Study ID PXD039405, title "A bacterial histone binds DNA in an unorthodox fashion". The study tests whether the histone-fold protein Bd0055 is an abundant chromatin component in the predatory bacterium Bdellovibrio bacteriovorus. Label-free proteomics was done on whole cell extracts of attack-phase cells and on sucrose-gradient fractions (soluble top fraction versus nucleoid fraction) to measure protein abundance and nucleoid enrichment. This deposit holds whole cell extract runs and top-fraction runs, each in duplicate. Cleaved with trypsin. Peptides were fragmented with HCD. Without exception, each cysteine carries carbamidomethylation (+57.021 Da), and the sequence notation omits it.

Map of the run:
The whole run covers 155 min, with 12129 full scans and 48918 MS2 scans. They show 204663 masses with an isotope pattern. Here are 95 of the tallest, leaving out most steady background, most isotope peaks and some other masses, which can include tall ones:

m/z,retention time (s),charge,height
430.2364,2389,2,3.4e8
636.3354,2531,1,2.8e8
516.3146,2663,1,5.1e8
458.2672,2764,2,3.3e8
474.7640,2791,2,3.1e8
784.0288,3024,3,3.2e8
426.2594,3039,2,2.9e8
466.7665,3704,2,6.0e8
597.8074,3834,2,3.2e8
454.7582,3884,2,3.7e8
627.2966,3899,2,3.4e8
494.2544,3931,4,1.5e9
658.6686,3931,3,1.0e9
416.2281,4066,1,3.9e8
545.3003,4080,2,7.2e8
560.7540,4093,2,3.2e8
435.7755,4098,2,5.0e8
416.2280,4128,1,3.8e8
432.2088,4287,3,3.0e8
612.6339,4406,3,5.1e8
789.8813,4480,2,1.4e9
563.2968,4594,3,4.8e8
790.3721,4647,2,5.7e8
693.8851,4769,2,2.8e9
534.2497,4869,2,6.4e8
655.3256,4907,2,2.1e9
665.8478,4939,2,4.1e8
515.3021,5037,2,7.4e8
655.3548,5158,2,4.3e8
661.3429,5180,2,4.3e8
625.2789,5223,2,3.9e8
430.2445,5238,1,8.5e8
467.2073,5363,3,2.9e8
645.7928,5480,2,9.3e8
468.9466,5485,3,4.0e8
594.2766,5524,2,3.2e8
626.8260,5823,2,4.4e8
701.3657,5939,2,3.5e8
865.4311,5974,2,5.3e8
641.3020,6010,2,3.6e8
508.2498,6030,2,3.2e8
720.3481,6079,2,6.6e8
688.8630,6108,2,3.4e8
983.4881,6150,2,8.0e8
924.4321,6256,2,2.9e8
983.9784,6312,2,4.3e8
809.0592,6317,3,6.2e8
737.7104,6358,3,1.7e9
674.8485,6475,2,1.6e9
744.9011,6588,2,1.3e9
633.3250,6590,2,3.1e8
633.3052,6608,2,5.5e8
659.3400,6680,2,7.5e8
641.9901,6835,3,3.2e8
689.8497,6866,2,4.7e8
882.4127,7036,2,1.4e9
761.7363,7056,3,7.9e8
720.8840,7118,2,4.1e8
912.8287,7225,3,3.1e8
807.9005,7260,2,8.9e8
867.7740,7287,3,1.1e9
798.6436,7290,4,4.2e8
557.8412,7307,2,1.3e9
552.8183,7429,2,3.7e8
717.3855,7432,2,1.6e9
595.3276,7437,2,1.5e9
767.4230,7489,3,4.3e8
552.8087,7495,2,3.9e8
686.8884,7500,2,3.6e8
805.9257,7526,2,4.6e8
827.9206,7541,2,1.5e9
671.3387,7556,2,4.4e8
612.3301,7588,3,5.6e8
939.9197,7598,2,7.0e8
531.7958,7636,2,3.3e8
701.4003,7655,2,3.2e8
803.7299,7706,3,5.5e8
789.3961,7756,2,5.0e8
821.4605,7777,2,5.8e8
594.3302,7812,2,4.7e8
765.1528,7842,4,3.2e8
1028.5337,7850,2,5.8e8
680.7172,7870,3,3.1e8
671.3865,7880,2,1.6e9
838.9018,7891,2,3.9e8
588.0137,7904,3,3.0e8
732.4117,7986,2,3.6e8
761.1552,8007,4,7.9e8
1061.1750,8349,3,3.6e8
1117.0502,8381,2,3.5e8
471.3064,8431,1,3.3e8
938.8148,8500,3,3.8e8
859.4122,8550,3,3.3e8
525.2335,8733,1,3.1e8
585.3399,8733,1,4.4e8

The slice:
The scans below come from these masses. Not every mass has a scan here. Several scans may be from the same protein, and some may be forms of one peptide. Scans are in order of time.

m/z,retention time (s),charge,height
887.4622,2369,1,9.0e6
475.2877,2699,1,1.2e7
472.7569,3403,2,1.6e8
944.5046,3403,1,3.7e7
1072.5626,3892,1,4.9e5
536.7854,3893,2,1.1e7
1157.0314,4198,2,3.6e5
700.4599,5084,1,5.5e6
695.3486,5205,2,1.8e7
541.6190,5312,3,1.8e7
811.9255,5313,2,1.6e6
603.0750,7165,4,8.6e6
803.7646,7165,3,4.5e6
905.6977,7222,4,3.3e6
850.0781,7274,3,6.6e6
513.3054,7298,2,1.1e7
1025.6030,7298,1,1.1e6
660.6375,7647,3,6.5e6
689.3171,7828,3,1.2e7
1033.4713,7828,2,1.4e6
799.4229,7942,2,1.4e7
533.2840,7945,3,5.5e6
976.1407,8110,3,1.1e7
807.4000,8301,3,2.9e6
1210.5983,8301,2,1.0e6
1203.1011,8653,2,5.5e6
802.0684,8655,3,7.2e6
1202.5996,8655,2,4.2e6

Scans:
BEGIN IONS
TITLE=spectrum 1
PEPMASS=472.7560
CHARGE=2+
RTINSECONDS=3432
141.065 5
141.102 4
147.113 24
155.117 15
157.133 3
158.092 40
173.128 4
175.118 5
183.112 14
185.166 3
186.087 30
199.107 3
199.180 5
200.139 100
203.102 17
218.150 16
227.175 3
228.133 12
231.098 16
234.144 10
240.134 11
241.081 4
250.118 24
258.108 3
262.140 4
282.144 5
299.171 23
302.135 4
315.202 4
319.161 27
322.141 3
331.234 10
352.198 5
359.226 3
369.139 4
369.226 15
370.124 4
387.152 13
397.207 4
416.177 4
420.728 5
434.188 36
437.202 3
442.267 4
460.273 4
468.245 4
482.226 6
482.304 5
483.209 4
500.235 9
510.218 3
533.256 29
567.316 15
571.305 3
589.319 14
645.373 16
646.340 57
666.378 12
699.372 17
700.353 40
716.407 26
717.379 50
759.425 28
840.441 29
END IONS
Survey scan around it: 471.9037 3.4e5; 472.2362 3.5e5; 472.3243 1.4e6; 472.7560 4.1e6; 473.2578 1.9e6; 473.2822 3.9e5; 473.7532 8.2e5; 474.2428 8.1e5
Matched peaks: {"147.113": "y1 +K", "262.140": "y2 +D", "319.161": "y3 +G", "434.188": "y4 +D", "533.256": "y5 +V", "646.340": "y6 +L", "759.425": "y7 +I", "186.087": "b2 +NA", "299.171": "b3 +I", "302.135": "y3-NH3", "416.177": "y4-H2O", "282.144": "b3-NH3", "158.092": "a2", "387.152": "int(VDGD)"}
Suggested sequence: NAILVDGDK
Est. probability: 99%
Lower-ranked matches: -

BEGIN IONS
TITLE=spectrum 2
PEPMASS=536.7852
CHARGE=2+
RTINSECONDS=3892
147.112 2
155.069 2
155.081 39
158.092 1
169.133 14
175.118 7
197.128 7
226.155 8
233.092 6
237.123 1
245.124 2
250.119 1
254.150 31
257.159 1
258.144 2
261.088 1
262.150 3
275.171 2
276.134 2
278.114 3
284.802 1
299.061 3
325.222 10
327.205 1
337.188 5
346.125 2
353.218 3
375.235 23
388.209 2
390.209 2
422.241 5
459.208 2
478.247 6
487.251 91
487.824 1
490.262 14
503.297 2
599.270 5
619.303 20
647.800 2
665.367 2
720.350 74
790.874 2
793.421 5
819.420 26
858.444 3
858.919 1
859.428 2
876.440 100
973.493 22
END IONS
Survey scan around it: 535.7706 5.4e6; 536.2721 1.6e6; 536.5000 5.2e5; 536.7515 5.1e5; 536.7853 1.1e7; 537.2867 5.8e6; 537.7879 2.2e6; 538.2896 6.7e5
Matched peaks: {"175.118": "y1 +R", "262.150": "y2 +S", "375.235": "y3 +I", "490.262": "y4 +D", "619.303": "y5 +E", "720.350": "y6 +T", "819.420": "y7 +V", "876.440": "y8 +G", "973.493": "y9 +P", "487.251": "y9²⁺", "197.128": "b2 +VP", "254.150": "b3 +G", "353.218": "b4 +V", "158.092": "y1-NH3", "245.124": "y2-NH3", "478.247": "y9-H2O²⁺", "169.133": "a2", "226.155": "a3", "325.222": "a4", "155.081": "int(PG)", "258.144": "int(GVT)", "346.125": "int(TED)", "459.208": "int(TEDI)", "599.270": "int(PGVTED)"}
Suggested sequence: VPGVTEDISR
Est. probability: 99%
Lower-ranked matches: -

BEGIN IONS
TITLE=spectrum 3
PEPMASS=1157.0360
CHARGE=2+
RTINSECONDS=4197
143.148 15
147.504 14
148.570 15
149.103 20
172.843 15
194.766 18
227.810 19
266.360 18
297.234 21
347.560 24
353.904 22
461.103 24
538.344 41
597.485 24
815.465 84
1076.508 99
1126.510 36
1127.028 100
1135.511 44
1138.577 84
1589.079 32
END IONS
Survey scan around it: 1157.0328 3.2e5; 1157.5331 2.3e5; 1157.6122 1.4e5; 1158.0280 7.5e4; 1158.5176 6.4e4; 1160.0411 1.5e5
Matched peaks: nothing assigned
Suggested sequence: no peptide assigned

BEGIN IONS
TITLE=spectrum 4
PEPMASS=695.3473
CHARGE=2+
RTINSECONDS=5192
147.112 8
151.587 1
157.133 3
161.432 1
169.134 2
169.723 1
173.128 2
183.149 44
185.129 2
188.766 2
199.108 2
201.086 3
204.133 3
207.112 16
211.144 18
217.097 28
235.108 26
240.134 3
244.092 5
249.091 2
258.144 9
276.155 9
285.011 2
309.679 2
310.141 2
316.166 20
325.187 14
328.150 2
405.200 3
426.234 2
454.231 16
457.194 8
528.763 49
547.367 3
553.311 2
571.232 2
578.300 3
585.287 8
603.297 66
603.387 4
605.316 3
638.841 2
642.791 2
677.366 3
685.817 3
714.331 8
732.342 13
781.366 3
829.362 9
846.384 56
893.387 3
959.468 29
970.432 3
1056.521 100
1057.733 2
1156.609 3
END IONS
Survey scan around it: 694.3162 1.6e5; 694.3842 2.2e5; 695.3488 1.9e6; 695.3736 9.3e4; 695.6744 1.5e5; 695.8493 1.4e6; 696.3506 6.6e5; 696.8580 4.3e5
Matched peaks: {"147.112": "y1 +K", "276.155": "y2 +E", "405.200": "y3 +E", "603.297": "y5 +PT", "732.342": "y6 +E", "846.384": "y7 +N", "959.468": "y8 +I", "1056.521": "y9 +P", "528.763": "y9²⁺", "578.300": "y10²⁺ +V", "235.108": "b2 +FS", "258.144": "y2-H2O", "585.287": "y5-H2O", "714.331": "y6-H2O", "829.362": "y7-NH3", "217.097": "b2-H2O", "316.166": "b3-H2O", "207.112": "a2", "183.149": "int(PI-CO)", "199.108": "int(PT)", "211.144": "int(PI)", "244.092": "int(NE)", "310.141": "int(EPT-H2O)", "325.187": "int(PIN)", "328.150": "int(EPT)", "454.231": "int(PINE)", "457.194": "int(EPTE)"}
Suggested sequence: FSVPINEPTEEK
Est. probability: 99%
Lower-ranked matches: -

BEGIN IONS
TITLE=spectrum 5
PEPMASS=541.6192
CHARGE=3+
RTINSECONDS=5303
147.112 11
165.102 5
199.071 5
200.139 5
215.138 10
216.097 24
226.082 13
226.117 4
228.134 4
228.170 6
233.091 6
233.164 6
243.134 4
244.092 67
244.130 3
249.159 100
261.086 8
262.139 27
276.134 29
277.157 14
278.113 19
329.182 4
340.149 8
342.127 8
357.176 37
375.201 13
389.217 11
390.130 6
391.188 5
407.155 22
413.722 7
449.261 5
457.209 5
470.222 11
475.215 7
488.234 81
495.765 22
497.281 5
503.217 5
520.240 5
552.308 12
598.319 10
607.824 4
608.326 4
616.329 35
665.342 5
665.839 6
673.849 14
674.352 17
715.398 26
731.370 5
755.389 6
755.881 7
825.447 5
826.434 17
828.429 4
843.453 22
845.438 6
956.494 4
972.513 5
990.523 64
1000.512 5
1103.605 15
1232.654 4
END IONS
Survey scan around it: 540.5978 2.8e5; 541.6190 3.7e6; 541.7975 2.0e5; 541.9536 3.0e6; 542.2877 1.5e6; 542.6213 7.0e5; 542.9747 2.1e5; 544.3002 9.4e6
Matched peaks: {"147.112": "y1 +K", "262.139": "y2 +D", "488.234": "y4 +PE", "616.329": "y5 +K", "715.398": "y6 +V", "843.453": "y7 +Q", "990.523": "y8 +F", "495.765": "y8²⁺", "1103.605": "y9 +I", "552.308": "y9²⁺", "673.849": "y11²⁺ +NE", "755.389": "y12²⁺ +Y", "277.157": "b2 +LY", "520.240": "b4 +NE", "1232.654": "b10", "244.130": "y2-H2O", "470.222": "y4-H2O", "598.319": "y5-H2O", "825.447": "y7-H2O", "826.434": "y7-NH3", "413.722": "y7-NH3²⁺", "972.513": "y8-H2O", "665.342": "y11-NH3²⁺", "503.217": "b4-NH3", "607.824": "b10-H2O²⁺", "608.326": "b10-NH3²⁺", "249.159": "a2", "200.139": "int(QV-CO)", "215.138": "int(EI-CO)", "216.097": "int(NE-CO)", "226.082": "int(NE-H2O)", "228.134": "int(QV)", "228.170": "int(VK)", "243.134": "int(EI)", "244.092": "int(NE)", "276.134": "int(FQ)", "278.113": "int(YN)", "342.127": "int(PED)", "357.176": "int(NEI)", "375.201": "int(FQV)", "389.217": "int(IFQ)", "407.155": "int(YNE)", "665.839": "y11-NH3²⁺+i", "674.352": "y11²⁺+i"}
Suggested sequence: LYNEIFQVKPEDK
Est. probability: 99%
Lower-ranked matches: -

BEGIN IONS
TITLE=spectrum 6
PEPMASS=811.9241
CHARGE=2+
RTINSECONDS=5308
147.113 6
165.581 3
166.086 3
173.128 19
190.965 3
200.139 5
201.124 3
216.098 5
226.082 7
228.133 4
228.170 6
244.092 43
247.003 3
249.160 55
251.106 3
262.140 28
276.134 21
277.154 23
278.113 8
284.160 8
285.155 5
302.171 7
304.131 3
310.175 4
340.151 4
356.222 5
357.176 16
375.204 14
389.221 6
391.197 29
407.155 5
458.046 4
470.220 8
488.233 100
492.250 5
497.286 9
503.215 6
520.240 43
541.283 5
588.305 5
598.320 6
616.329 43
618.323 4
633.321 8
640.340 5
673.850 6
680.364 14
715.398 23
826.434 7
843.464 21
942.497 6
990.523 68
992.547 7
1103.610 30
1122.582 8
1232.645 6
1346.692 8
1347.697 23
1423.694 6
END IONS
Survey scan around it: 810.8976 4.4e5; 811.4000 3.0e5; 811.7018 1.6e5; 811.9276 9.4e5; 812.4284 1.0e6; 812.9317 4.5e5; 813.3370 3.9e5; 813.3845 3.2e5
The same neutral mass as scan 5, at another charge and at about the same time. Recurring here: that scan's y1, y2, y4, y5, y6, y8, y9 and y11²⁺.
Matched peaks: {"147.113": "y1 +K", "262.140": "y2 +D", "488.233": "y4 +PE", "616.329": "y5 +K", "715.398": "y6 +V", "990.523": "y8 +FQ", "1103.610": "y9 +I", "1346.692": "y11 +NE", "673.850": "y11²⁺", "277.154": "b2 +LY", "391.197": "b3 +N", "520.240": "b4 +E", "633.321": "b5 +I", "470.220": "y4-H2O", "598.320": "y5-H2O", "826.434": "y7-NH3", "503.215": "b4-NH3", "249.160": "a2", "200.139": "int(QV-CO)", "216.098": "int(NE-CO)", "226.082": "int(NE-H2O)", "228.133": "int(QV)", "228.170": "int(VK)", "244.092": "int(NE)", "276.134": "int(FQ)", "278.113": "int(YN)", "357.176": "int(NEI)", "375.204": "int(FQV)", "407.155": "int(YNE)"}
Suggested sequence: LYNEIFQVKPEDK
Est. probability: 99%
Lower-ranked matches: -

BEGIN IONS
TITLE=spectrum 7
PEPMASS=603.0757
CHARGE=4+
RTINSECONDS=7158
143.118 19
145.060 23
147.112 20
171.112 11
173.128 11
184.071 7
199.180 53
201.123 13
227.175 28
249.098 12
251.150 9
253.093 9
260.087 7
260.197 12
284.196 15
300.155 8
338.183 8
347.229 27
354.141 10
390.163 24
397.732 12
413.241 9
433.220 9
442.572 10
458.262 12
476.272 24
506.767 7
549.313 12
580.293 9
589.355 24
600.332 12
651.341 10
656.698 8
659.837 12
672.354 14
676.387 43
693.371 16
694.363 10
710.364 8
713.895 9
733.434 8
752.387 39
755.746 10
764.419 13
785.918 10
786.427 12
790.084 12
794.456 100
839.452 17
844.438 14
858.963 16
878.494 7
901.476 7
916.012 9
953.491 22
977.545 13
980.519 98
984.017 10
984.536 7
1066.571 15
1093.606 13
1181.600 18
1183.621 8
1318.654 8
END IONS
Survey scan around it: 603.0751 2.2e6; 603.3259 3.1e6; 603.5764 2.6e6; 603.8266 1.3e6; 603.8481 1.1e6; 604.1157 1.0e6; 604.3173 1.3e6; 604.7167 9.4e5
Matched peaks: {"147.112": "y1 +K", "260.197": "y2 +L", "347.229": "y3 +S", "476.272": "y4 +E", "589.355": "y5 +L", "676.387": "y6 +S", "839.452": "y7 +Y", "953.491": "y8 +N", "1066.571": "y9 +I", "1181.600": "y10 +D", "1318.654": "y11 +H", "659.837": "y11²⁺", "710.364": "y12²⁺ +T", "858.963": "y15²⁺ +ALL", "755.746": "y20³⁺", "145.060": "b2 +GS", "580.293": "b6", "693.371": "b7 +I", "672.354": "b13²⁺", "785.918": "b15²⁺ +IN", "458.262": "y4-H2O", "184.071": "b3-H2O", "338.183": "b7-H2O²⁺", "354.141": "int(THD)"}
Suggested sequence: GSGIQHIALLTHDINYSLESLK
Est. probability: 99%
Lower-ranked matches: -
Probably co-isolated: ILGEPIVFYR/2 at m/z 603.85, with b2 227.175, b3 284.196, b4 413.241, y6 794.456, y8 980.519, y9 1093.606

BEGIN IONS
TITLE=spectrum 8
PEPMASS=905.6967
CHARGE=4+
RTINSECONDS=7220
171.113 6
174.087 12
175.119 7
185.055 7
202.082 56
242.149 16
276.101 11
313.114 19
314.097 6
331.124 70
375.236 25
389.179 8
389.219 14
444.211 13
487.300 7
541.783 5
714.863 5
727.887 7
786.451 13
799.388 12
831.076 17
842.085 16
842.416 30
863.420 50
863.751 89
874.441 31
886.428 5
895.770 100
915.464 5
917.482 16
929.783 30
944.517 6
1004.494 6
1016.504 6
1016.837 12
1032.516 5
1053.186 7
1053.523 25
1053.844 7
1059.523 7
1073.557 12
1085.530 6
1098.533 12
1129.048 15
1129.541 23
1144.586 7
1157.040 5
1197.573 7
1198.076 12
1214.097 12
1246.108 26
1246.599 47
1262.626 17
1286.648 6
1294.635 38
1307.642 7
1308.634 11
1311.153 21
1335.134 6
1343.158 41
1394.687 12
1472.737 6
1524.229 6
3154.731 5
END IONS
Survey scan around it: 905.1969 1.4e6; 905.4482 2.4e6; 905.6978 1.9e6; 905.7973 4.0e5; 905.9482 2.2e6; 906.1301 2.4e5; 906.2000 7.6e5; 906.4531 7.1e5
Matched peaks: {"175.119": "y1 +R", "375.236": "y3 +IS", "727.887": "y13²⁺", "1085.530": "y18²⁺", "1129.048": "y19²⁺ +S", "1197.573": "y20²⁺ +H", "1246.108": "y21²⁺ +P", "831.076": "y21³⁺", "1294.635": "y22²⁺ +P", "863.420": "y22³⁺", "1343.158": "y23²⁺ +P", "895.770": "y23³⁺", "202.082": "b2 +NS", "331.124": "b3 +E", "444.211": "b4 +I", "1214.097": "y21-CH4SO²⁺", "1262.626": "y22-CH4SO²⁺", "1311.153": "y23-CH4SO²⁺", "185.055": "b2-NH3", "313.114": "b3-H2O", "314.097": "b3-NH3", "915.464": "b8-H2O", "174.087": "a2", "242.149": "int(IQ)", "389.219": "int(IQF)", "863.751": "y22³⁺+i", "1129.541": "y19²⁺+i", "1198.076": "y20²⁺+i", "1246.599": "y21²⁺+i"}
Suggested sequence: NSEIQFLTPPPHSYYEM[Oxidation]IPERVPGVTEDISR via the M+2 peak
Est. probability: 90%
Lower-ranked matches: -

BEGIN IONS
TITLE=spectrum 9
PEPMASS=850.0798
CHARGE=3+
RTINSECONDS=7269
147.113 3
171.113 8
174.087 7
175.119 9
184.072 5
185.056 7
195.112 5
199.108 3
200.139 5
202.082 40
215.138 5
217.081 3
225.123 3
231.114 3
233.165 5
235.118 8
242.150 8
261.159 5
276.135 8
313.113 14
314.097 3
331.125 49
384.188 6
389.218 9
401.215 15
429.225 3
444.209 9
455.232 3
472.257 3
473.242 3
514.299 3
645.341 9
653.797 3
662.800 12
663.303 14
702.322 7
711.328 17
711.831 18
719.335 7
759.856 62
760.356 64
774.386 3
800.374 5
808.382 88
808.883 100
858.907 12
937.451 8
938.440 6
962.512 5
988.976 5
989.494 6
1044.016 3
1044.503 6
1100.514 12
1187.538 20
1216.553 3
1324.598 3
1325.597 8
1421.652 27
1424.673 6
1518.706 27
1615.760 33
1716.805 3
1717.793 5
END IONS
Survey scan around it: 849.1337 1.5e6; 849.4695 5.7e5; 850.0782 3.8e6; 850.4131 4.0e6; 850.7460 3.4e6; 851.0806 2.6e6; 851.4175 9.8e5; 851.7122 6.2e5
Matched peaks: {"175.119": "y1 +R", "401.215": "y3 +PE", "514.299": "y4 +I", "645.341": "y5 +M", "774.386": "y6 +E", "937.451": "y7 +Y", "1100.514": "y8 +Y", "1187.538": "y9 +S", "1324.598": "y10 +H", "662.800": "y10²⁺", "1421.652": "y11 +P", "711.328": "y11²⁺", "1518.706": "y12 +P", "759.856": "y12²⁺", "1615.760": "y13 +P", "808.382": "y13²⁺", "1716.805": "y14 +T", "858.907": "y14²⁺", "988.976": "y16²⁺ +FL", "202.082": "b2 +NS", "331.125": "b3 +E", "444.209": "b4 +I", "719.335": "b6 +QF", "384.188": "y3-NH3", "653.797": "y10-H2O²⁺", "1044.016": "y17-H2O²⁺", "1044.503": "y17-NH3²⁺", "184.072": "b2-H2O", "185.056": "b2-NH3", "313.113": "b3-H2O", "314.097": "b3-NH3", "174.087": "a2", "171.113": "int(TP-CO)", "195.112": "int(PP)", "199.108": "int(TP)", "215.138": "int(LT)", "217.081": "int(SE)", "233.165": "int(FL-CO)", "235.118": "int(PH)", "242.150": "int(IQ)", "261.159": "int(FL)", "276.135": "int(QF)", "389.218": "int(IQF)", "429.225": "int(PPPH)", "663.303": "y10²⁺+i", "711.831": "y11²⁺+i", "760.356": "y12²⁺+i", "808.883": "y13²⁺+i", "1717.793": "y14+i"}
Suggested sequence: NSEIQFLTPPPHSYYEMIPER
Est. probability: 70%
Lower-ranked matches: NSEIQFLTPPPHSYYEMLPER 25%
Mass alone cannot separate the I and L versions.

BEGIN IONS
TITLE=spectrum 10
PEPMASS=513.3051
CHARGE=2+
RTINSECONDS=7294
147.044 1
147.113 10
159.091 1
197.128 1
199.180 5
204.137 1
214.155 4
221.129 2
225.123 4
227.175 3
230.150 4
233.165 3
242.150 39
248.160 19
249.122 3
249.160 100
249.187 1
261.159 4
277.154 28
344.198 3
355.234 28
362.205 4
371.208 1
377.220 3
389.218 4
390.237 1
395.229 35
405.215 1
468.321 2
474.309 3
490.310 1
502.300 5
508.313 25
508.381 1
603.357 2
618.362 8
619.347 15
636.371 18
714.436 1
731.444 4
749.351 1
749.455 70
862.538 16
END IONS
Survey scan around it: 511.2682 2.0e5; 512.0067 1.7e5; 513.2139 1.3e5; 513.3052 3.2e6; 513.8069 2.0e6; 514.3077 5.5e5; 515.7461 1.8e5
Matched peaks: {"147.113": "y1 +K", "248.160": "y2 +T", "395.229": "y3 +F", "508.313": "y4 +I", "636.371": "y5 +Q", "749.455": "y6 +L", "862.538": "y7 +L", "277.154": "b2 +YL", "390.237": "b3 +L", "230.150": "y2-H2O", "377.220": "y3-H2O", "618.362": "y5-H2O", "619.347": "y5-NH3", "731.444": "y6-H2O", "249.160": "a2", "199.180": "int(LL-CO)", "214.155": "int(LQ-CO)", "221.129": "int(FT-CO)", "227.175": "int(LL)", "233.165": "int(IF-CO)", "242.150": "int(LQ)", "249.122": "int(FT)", "261.159": "int(IF)", "344.198": "int(IFT-H2O)", "355.234": "int(LLQ)", "362.205": "int(IFT)", "389.218": "int(QIF)", "468.321": "int(LLQI)", "502.300": "int(LQIF)"}
Suggested sequence: YLLQIFTK
Est. probability: 99%
Lower-ranked matches: -

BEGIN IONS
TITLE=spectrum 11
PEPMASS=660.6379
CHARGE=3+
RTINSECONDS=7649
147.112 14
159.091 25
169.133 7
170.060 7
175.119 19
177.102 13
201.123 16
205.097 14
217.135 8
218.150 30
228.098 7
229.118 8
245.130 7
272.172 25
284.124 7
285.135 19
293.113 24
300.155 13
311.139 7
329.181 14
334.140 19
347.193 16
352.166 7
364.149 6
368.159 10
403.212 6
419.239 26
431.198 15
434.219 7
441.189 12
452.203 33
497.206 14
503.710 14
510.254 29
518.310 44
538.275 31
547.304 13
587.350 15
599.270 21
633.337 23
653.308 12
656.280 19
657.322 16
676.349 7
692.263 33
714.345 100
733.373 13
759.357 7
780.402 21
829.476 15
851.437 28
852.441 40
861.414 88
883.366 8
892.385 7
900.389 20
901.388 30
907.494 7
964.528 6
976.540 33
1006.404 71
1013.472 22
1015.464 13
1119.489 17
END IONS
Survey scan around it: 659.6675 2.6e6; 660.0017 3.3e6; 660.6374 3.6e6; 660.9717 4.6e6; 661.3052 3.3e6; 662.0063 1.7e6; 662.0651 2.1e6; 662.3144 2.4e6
Matched peaks: {"147.112": "y1 +K", "218.150": "y2 +A", "347.193": "y3 +E", "510.254": "y4 +Y", "657.322": "y5 +F", "714.345": "y6 +G", "861.414": "y7 +F", "452.203": "b3 +WQH", "599.270": "b4 +F", "1006.404": "b7 +YED", "503.710": "b7²⁺", "1119.489": "b8 +I", "201.123": "y2-NH3", "329.181": "y3-H2O", "352.166": "int(FGF)", "364.149": "int(YEA)", "368.159": "int(GFY)", "497.206": "int(GFYE)", "159.091": "immonium W"}
Suggested sequence: WQHFYEDIFGFYEAK
Est. probability: 99%
Lower-ranked matches: -
Probably co-isolated: QYHNEIDLIAFDVPFR/3 at m/z 659.67, with y1 175.119, y3 419.239, y4 518.310, y5 633.337, y6 780.402, y7 851.437, b7 900.389, y8 964.528, b8 1013.472

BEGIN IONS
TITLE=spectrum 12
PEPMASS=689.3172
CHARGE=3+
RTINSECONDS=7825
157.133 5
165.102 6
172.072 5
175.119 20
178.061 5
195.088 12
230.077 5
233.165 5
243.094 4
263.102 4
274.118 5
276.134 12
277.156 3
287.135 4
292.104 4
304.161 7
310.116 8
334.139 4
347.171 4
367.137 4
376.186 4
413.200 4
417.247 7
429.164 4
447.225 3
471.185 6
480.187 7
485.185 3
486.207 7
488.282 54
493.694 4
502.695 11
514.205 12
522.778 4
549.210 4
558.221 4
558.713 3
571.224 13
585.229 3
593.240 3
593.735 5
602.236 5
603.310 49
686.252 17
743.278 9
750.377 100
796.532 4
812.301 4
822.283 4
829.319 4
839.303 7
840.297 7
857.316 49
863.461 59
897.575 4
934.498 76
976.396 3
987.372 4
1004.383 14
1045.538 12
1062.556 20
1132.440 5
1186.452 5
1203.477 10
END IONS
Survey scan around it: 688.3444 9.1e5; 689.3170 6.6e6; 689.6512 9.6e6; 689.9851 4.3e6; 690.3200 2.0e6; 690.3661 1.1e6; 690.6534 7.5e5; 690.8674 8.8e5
Matched peaks: {"175.119": "y1 +R", "304.161": "y2 +E", "417.247": "y3 +I", "488.282": "y4 +A", "603.310": "y5 +D", "750.377": "y6 +F", "863.461": "y7 +L", "934.498": "y8 +A", "1062.556": "y9 +Q", "195.088": "b2 +GH", "310.116": "b3 +D", "367.137": "b4 +G", "514.205": "b5 +F", "571.224": "b6 +G", "686.252": "b7 +D", "743.278": "b8 +G", "857.316": "b9 +N", "429.164": "b9²⁺", "1004.383": "b10 +F", "502.695": "b10²⁺", "1132.440": "b11 +Q", "1203.477": "b12 +A", "287.135": "y2-NH3", "1045.538": "y9-NH3", "522.778": "y9-H2O²⁺", "292.104": "b3-H2O", "839.303": "b9-H2O", "840.297": "b9-NH3", "493.694": "b10-H2O²⁺", "1186.452": "b12-NH3", "593.240": "b12-H2O²⁺", "593.735": "b12-NH3²⁺", "486.207": "a5", "829.319": "a9", "172.072": "int(GN)", "230.077": "int(GDG)", "263.102": "int(FD)", "276.134": "int(FQ)", "334.139": "int(FDA)", "347.171": "int(FQA)", "376.186": "int(LFD)", "447.225": "int(ALFD)"}
Suggested sequence: GHDGFGDGNFQALFDAIER
Est. probability: 99%
Lower-ranked matches: -

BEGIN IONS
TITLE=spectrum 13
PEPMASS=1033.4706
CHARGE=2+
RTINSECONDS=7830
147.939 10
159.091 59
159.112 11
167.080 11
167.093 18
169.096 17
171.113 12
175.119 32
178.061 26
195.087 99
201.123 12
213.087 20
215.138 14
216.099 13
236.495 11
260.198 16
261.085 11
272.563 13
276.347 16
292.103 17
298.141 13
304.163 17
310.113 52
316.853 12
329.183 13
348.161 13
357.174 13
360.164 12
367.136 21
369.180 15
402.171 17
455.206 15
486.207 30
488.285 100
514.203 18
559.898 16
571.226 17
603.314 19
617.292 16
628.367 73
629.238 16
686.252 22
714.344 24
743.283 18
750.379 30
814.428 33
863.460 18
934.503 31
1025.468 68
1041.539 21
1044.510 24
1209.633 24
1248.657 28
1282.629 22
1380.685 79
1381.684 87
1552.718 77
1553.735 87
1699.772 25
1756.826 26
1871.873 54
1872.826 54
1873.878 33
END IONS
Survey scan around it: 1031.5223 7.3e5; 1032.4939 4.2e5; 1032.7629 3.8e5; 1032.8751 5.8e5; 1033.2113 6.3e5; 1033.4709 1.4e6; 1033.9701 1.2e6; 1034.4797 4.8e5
Same neutral mass as scan 12, at another charge and at about the same time. Recurring here: scan 12's b8, y1, y2, y4, y5, y6, y7 and y8.
Matched peaks: {"175.119": "y1 +R", "304.163": "y2 +E", "488.285": "y4 +AI", "603.314": "y5 +D", "750.379": "y6 +F", "863.460": "y7 +L", "934.503": "y8 +A", "1209.633": "y10 +FQ", "1380.685": "y12 +GN", "1552.718": "y14 +GD", "1756.826": "y16 +GF", "1871.873": "y17 +D", "195.087": "b2 +GH", "310.113": "b3 +D", "367.136": "b4 +G", "514.203": "b5 +F", "571.226": "b6 +G", "686.252": "b7 +D", "743.283": "b8 +G", "292.103": "b3-H2O", "167.093": "a2", "486.207": "a5", "1381.684": "y12+i"}
Suggested sequence: GHDGFGDGNFQALFDAIER
Est. probability: 99%
Lower-ranked matches: -

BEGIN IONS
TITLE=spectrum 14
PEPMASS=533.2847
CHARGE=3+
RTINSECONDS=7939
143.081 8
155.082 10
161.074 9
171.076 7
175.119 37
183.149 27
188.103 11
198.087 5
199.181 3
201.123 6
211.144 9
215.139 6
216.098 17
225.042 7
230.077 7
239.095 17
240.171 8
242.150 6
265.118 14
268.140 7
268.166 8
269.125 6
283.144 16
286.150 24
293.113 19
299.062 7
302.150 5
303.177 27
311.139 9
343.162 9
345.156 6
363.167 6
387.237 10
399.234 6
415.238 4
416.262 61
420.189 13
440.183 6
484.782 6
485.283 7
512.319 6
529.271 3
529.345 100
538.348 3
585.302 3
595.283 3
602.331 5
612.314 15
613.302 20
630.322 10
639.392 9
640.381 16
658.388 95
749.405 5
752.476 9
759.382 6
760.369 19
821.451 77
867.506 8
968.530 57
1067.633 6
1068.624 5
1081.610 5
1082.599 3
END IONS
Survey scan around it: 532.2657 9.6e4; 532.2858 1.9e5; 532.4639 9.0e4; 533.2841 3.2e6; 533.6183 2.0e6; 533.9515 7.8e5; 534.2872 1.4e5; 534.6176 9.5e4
Matched peaks: {"175.119": "y1 +R", "303.177": "y2 +Q", "416.262": "y3 +I", "529.345": "y4 +L", "658.388": "y5 +E", "821.451": "y6 +Y", "1081.610": "y8 +IF", "216.098": "b2 +NT", "363.167": "b3 +F", "420.189": "b4 +G", "630.322": "b6 +PI", "286.150": "y2-NH3", "399.234": "y3-NH3", "512.319": "y4-NH3", "640.381": "y5-H2O", "198.087": "b2-H2O", "345.156": "b3-H2O", "612.314": "b6-H2O", "613.302": "b6-NH3", "759.382": "b7-H2O", "760.369": "b7-NH3", "188.103": "a2", "602.331": "a6", "155.082": "int(GP)", "183.149": "int(PI-CO)", "211.144": "int(PI)", "242.150": "int(IQ)", "265.118": "int(YE-CO)", "268.166": "int(GPI)", "283.144": "int(FY-CO)", "293.113": "int(YE)", "302.150": "int(FGP)", "311.139": "int(FY)", "440.183": "int(FYE)"}
Suggested sequence: NTFGPIFYELIQR
Est. probability: 99%
Lower-ranked matches: -

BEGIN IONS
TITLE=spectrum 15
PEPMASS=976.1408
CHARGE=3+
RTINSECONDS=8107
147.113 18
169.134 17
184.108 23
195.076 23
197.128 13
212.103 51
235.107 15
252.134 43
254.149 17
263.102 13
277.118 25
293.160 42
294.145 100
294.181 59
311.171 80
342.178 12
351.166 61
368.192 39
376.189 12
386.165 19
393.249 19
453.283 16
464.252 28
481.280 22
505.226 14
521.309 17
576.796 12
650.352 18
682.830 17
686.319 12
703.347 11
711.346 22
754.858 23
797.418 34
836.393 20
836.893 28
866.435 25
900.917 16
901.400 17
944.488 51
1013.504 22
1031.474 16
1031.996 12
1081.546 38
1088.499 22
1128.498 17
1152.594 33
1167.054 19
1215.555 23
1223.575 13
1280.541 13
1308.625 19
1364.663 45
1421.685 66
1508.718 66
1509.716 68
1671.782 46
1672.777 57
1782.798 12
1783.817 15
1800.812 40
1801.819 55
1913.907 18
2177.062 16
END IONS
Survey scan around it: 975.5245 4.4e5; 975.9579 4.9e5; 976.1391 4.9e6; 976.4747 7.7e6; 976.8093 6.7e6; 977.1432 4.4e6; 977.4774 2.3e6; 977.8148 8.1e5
Matched peaks: {"147.113": "y1 +K", "294.181": "y2 +F", "393.249": "y3 +V", "197.128": "y3²⁺", "521.309": "y4 +Q", "650.352": "y5 +E", "797.418": "y6 +F", "944.488": "y7 +F", "1081.546": "y8 +H", "1152.594": "y9 +A", "576.796": "y9²⁺", "1364.663": "y11 +PD", "682.830": "y11²⁺", "1421.685": "y12 +G", "711.346": "y12²⁺", "1508.718": "y13 +S", "754.858": "y13²⁺", "1671.782": "y14 +Y", "836.393": "y14²⁺", "1800.812": "y15 +E", "900.917": "y15²⁺", "1913.907": "y16 +I", "1088.499": "y18²⁺ +DF", "1223.575": "y21²⁺ +NGV", "1308.625": "y23²⁺ +GL", "212.103": "b2 +NP", "311.171": "b3 +V", "368.192": "b4 +G", "481.280": "b5 +L", "866.435": "b9", "1013.504": "b10 +F", "1782.798": "y15-H2O", "195.076": "b2-NH3", "293.160": "b3-H2O", "294.145": "b3-NH3", "351.166": "b4-NH3", "464.252": "b5-NH3", "184.108": "a2", "453.283": "a5", "235.107": "int(DF-CO)", "254.149": "int(PVG)", "263.102": "int(DF)", "277.118": "int(FE)", "342.178": "int(GLNG)", "376.189": "int(DFI)", "386.165": "int(NGVD)", "505.226": "int(DFIE)", "836.893": "y14²⁺+i", "1509.716": "y13+i", "1672.777": "y14+i", "1801.819": "y15+i"}
Suggested sequence: NPVGLNGVDFIEYSGPDAHFFEQVFK
Est. probability: 99%
Lower-ranked matches: -

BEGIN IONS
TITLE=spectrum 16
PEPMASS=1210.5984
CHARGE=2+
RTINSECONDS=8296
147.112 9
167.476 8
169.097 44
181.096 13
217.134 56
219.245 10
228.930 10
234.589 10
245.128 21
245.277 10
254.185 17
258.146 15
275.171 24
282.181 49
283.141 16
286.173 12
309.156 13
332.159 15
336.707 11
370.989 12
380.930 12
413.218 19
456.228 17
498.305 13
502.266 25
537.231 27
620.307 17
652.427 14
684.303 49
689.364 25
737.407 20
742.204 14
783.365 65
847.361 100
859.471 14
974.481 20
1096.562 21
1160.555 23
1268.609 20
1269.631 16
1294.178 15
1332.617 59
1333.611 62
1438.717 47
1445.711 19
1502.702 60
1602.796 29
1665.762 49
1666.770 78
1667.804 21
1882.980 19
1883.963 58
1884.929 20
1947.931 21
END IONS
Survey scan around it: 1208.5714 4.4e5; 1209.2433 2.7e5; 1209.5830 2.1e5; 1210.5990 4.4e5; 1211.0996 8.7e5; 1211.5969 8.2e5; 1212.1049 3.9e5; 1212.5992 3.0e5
Matched peaks: {"147.112": "y1 +K", "275.171": "y2 +Q", "537.231": "y4 +M[Oxidation]D", "684.303": "y5 +F", "847.361": "y6 +Y", "1160.555": "y9 +SLI", "1332.617": "y11 +GD", "1445.711": "y12 +I", "1502.702": "y13 +G", "1665.762": "y14 +Y", "1883.963": "b18", "258.146": "y2-NH3", "783.365": "y6-CH4SO", "1096.562": "y9-CH4SO", "1268.609": "y11-CH4SO", "1438.717": "y13-CH4SO", "309.156": "b4-H2O", "456.228": "b5-H2O", "737.407": "b8-H2O", "282.181": "int(PAI)", "413.218": "int(PFPA)", "502.266": "int(PAIYG)", "689.364": "int(PFPAIY)", "1333.611": "y11+i", "1666.770": "y14+i"}
Suggested sequence: GATPFPAIYGIGDSLIYFM[Oxidation]DQK
Est. probability: 90%
Lower-ranked matches: -

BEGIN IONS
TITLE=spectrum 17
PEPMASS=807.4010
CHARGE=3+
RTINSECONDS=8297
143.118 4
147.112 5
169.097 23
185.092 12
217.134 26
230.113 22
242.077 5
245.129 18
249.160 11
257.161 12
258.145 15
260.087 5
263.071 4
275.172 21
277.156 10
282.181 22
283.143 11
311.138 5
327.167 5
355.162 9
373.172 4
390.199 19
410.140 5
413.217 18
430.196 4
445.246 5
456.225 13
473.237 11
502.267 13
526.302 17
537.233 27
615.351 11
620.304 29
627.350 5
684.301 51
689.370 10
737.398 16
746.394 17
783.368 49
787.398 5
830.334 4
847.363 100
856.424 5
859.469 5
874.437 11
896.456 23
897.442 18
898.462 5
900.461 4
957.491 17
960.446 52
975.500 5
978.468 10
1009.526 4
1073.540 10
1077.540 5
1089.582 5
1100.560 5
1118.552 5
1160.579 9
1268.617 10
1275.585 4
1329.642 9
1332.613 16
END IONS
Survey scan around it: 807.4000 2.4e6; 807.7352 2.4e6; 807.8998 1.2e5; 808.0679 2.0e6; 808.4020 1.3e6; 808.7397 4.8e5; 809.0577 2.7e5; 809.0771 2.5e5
The same neutral mass as scan 16, at another charge and at about the same time. Shared peaks include scan 16's y1, y2, y4, y5, y6, y9 and y11.
Matched peaks: {"147.112": "y1 +K", "275.172": "y2 +Q", "390.199": "y3 +D", "537.233": "y4 +M[Oxidation]", "684.301": "y5 +F", "847.363": "y6 +Y", "960.446": "y7 +I", "1073.540": "y8 +L", "1160.579": "y9 +S", "1275.585": "y10 +D", "1332.613": "y11 +G", "230.113": "b3 +GAT", "327.167": "b4 +P", "975.500": "b10", "257.161": "y2-H2O", "258.145": "y2-NH3", "373.172": "y3-NH3", "473.237": "y4-CH4SO", "620.304": "y5-CH4SO", "783.368": "y6-CH4SO", "830.334": "y6-NH3", "896.456": "y7-CH4SO", "1268.617": "y11-CH4SO", "456.225": "b5-H2O", "737.398": "b8-H2O", "900.461": "b9-H2O", "957.491": "b10-H2O", "1329.642": "b14-H2O", "169.097": "int(PA)", "217.134": "int(PF-CO)", "242.077": "int(GDS-H2O)", "245.129": "int(PF)", "249.160": "int(IY-CO)", "260.087": "int(GDS)", "263.071": "int(M[Oxidation]D)", "277.156": "int(IY)", "282.181": "int(PAI)", "283.143": "int(YF-CO)", "311.138": "int(YF)", "410.140": "int(FM[Oxidation]D)", "413.217": "int(PFPA)", "445.246": "int(PAIY)", "502.267": "int(PAIYG)", "526.302": "int(PFPAI)", "615.351": "int(PAIYGI)", "689.370": "int(PFPAIY)"}
Suggested sequence: GATPFPAIYGIGDSLIYFM[Oxidation]DQK
Est. probability: 99%
Lower-ranked matches: -

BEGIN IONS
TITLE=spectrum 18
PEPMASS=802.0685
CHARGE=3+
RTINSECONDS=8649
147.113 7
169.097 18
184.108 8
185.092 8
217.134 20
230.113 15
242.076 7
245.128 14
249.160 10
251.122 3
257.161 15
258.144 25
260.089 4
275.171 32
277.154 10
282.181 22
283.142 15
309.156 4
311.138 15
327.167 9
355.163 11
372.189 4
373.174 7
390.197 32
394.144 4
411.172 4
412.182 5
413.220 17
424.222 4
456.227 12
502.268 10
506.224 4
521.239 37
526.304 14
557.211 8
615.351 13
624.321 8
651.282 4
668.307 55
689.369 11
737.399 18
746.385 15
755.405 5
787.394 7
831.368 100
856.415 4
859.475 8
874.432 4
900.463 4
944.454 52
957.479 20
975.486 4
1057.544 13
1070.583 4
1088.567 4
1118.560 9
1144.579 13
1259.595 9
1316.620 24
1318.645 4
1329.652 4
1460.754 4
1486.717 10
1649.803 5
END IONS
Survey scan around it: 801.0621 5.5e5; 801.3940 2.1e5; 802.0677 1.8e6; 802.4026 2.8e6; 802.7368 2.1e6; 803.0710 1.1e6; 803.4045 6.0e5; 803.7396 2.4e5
Against scan 17, this peptide measures about 16.00 Da lighter. Recurring here: scan 17's b3, b4, b10, y1, y2 and y3. Moved by the same mass: that scan's y4 to 521.239, y5 to 668.307, y6 to 831.368, y7 to 944.454, y8 to 1057.544.
Matched peaks: {"147.113": "y1 +K", "275.171": "y2 +Q", "390.197": "y3 +D", "521.239": "y4 +M", "668.307": "y5 +F", "831.368": "y6 +Y", "944.454": "y7 +I", "1057.544": "y8 +L", "1144.579": "y9 +S", "1259.595": "y10 +D", "1316.620": "y11 +G", "1486.717": "y13 +GI", "1649.803": "y14 +Y", "230.113": "b3 +GAT", "327.167": "b4 +P", "755.405": "b8", "975.486": "b10 +YG", "1088.567": "b11 +I", "1460.754": "b15", "257.161": "y2-H2O", "258.144": "y2-NH3", "372.189": "y3-H2O", "373.174": "y3-NH3", "651.282": "y5-NH3", "309.156": "b4-H2O", "456.227": "b5-H2O", "624.321": "b7-H2O", "737.399": "b8-H2O", "900.463": "b9-H2O", "957.479": "b10-H2O", "1070.583": "b11-H2O", "1329.652": "b14-H2O", "169.097": "int(PA)", "217.134": "int(PF-CO)", "242.076": "int(GDS-H2O)", "245.128": "int(PF)", "249.160": "int(IY-CO)", "260.089": "int(GDS)", "277.154": "int(IY)", "282.181": "int(PAI)", "283.142": "int(YF-CO)", "311.138": "int(YF)", "394.144": "int(FMD)", "413.220": "int(PFPA)", "424.222": "int(IYF)", "502.268": "int(PAIYG)", "526.304": "int(PFPAI)", "615.351": "int(PAIYGI)", "689.369": "int(PFPAIY)"}
Suggested sequence: GATPFPAIYGIGDSLIYFMDQK
Est. probability: 99%
Lower-ranked matches: -

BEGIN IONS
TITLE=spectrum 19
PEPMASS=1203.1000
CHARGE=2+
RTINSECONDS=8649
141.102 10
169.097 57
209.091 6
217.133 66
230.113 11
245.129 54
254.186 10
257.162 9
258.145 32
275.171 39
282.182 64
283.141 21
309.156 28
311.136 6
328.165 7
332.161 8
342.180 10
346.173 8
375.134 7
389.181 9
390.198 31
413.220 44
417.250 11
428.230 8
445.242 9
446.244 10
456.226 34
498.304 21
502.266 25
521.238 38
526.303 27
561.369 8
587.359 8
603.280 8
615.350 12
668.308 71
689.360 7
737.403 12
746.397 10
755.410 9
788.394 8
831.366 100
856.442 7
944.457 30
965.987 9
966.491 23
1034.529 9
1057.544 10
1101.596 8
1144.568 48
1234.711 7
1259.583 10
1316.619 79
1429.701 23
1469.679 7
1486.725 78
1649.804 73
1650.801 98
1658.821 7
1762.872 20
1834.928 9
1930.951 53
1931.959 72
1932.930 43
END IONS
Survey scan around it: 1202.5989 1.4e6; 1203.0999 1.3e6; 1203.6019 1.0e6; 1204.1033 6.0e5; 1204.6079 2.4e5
Matched peaks: {"275.171": "y2 +QK", "390.198": "y3 +D", "521.238": "y4 +M", "668.308": "y5 +F", "831.366": "y6 +Y", "944.457": "y7 +I", "1057.544": "y8 +L", "1144.568": "y9 +S", "1259.583": "y10 +D", "1316.619": "y11 +G", "1429.701": "y12 +I", "1486.725": "y13 +G", "1649.804": "y14 +Y", "1762.872": "y15 +I", "1930.951": "y17 +PA", "965.987": "y17²⁺", "230.113": "b3 +GAT", "755.410": "b8", "257.162": "y2-H2O", "258.145": "y2-NH3", "309.156": "b4-H2O", "456.226": "b5-H2O", "737.403": "b8-H2O", "141.102": "int(PA-CO)", "169.097": "int(PA)", "217.133": "int(PF-CO)", "245.129": "int(PF)", "282.182": "int(PAI)", "311.136": "int(YF)", "328.165": "int(TPF-H2O)", "342.180": "int(PFP)", "346.173": "int(TPF)", "375.134": "int(MDQ)", "413.220": "int(PFPA)", "445.242": "int(PAIY)", "502.266": "int(PAIYG)", "526.303": "int(PFPAI)", "615.350": "int(PAIYGI)", "966.491": "y17²⁺+i", "1650.801": "y14+i", "1931.959": "y17+i"}
Suggested sequence: GATPFPAIYGIGDSLIYFMDQK via the M+1 peak
Est. probability: 99%
Lower-ranked matches: -

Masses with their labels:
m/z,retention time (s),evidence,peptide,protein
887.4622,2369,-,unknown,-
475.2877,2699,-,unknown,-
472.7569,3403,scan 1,NAILVDGDK,4-hydroxyphenylpyruvate dioxygenase (Q6MHJ8)
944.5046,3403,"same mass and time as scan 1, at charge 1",NAILVDGDK,4-hydroxyphenylpyruvate dioxygenase (Q6MHJ8)
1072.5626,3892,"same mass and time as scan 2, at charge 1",VPGVTEDISR,4-hydroxyphenylpyruvate dioxygenase (Q6MHJ8)
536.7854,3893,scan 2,VPGVTEDISR,4-hydroxyphenylpyruvate dioxygenase (Q6MHJ8)
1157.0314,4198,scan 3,unknown,-
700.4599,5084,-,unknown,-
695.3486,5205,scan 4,FSVPINEPTEEK,4-hydroxyphenylpyruvate dioxygenase (Q6MHJ8)
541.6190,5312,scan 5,LYNEIFQVKPEDK,4-hydroxyphenylpyruvate dioxygenase (Q6MHJ8)
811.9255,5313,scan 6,LYNEIFQVKPEDK,4-hydroxyphenylpyruvate dioxygenase (Q6MHJ8)
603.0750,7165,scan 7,GSGIQHIALLTHDINYSLESLK,4-hydroxyphenylpyruvate dioxygenase (Q6MHJ8)
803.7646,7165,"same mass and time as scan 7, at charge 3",GSGIQHIALLTHDINYSLESLK,4-hydroxyphenylpyruvate dioxygenase (Q6MHJ8)
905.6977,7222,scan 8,NSEIQFLTPPPHSYYEM[Oxidation]IPERVPGVTEDISR via the M+2 peak,4-hydroxyphenylpyruvate dioxygenase (Q6MHJ8)
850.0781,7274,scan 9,NSEIQFLTPPPHSYYEMIPER (I or L uncertain),4-hydroxyphenylpyruvate dioxygenase (Q6MHJ8)
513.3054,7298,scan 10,YLLQIFTK,4-hydroxyphenylpyruvate dioxygenase (Q6MHJ8)
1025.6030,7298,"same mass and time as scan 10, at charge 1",YLLQIFTK,4-hydroxyphenylpyruvate dioxygenase (Q6MHJ8)
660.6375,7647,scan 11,WQHFYEDIFGFYEAK,4-hydroxyphenylpyruvate dioxygenase (Q6MHJ8)
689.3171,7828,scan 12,GHDGFGDGNFQALFDAIER,4-hydroxyphenylpyruvate dioxygenase (Q6MHJ8)
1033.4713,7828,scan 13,GHDGFGDGNFQALFDAIER,4-hydroxyphenylpyruvate dioxygenase (Q6MHJ8)
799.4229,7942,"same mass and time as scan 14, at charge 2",NTFGPIFYELIQR,4-hydroxyphenylpyruvate dioxygenase (Q6MHJ8)
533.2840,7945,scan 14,NTFGPIFYELIQR,4-hydroxyphenylpyruvate dioxygenase (Q6MHJ8)
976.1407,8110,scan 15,NPVGLNGVDFIEYSGPDAHFFEQVFK,4-hydroxyphenylpyruvate dioxygenase (Q6MHJ8)
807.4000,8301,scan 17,GATPFPAIYGIGDSLIYFM[Oxidation]DQK,4-hydroxyphenylpyruvate dioxygenase (Q6MHJ8)
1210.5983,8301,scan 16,GATPFPAIYGIGDSLIYFM[Oxidation]DQK,4-hydroxyphenylpyruvate dioxygenase (Q6MHJ8)
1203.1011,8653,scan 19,GATPFPAIYGIGDSLIYFMDQK via the M+1 peak,4-hydroxyphenylpyruvate dioxygenase (Q6MHJ8)
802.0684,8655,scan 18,GATPFPAIYGIGDSLIYFMDQK,4-hydroxyphenylpyruvate dioxygenase (Q6MHJ8)
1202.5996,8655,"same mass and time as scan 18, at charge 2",GATPFPAIYGIGDSLIYFMDQK,4-hydroxyphenylpyruvate dioxygenase (Q6MHJ8)

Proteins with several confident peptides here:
- Scans 1, 2, 4, 5, 6, 7, 8, 9, 10, 11, 12, 13, 14, 15, 16, 17, 18 and 19: 13 peptides of 4-hydroxyphenylpyruvate dioxygenase (Bd3543, Q6MHJ8). These scans cover residues 8-33, 112-133, 138-150, 175-189, 212-223, 235-287, 291-299, 303-323 and 325-343 of its 352 residues.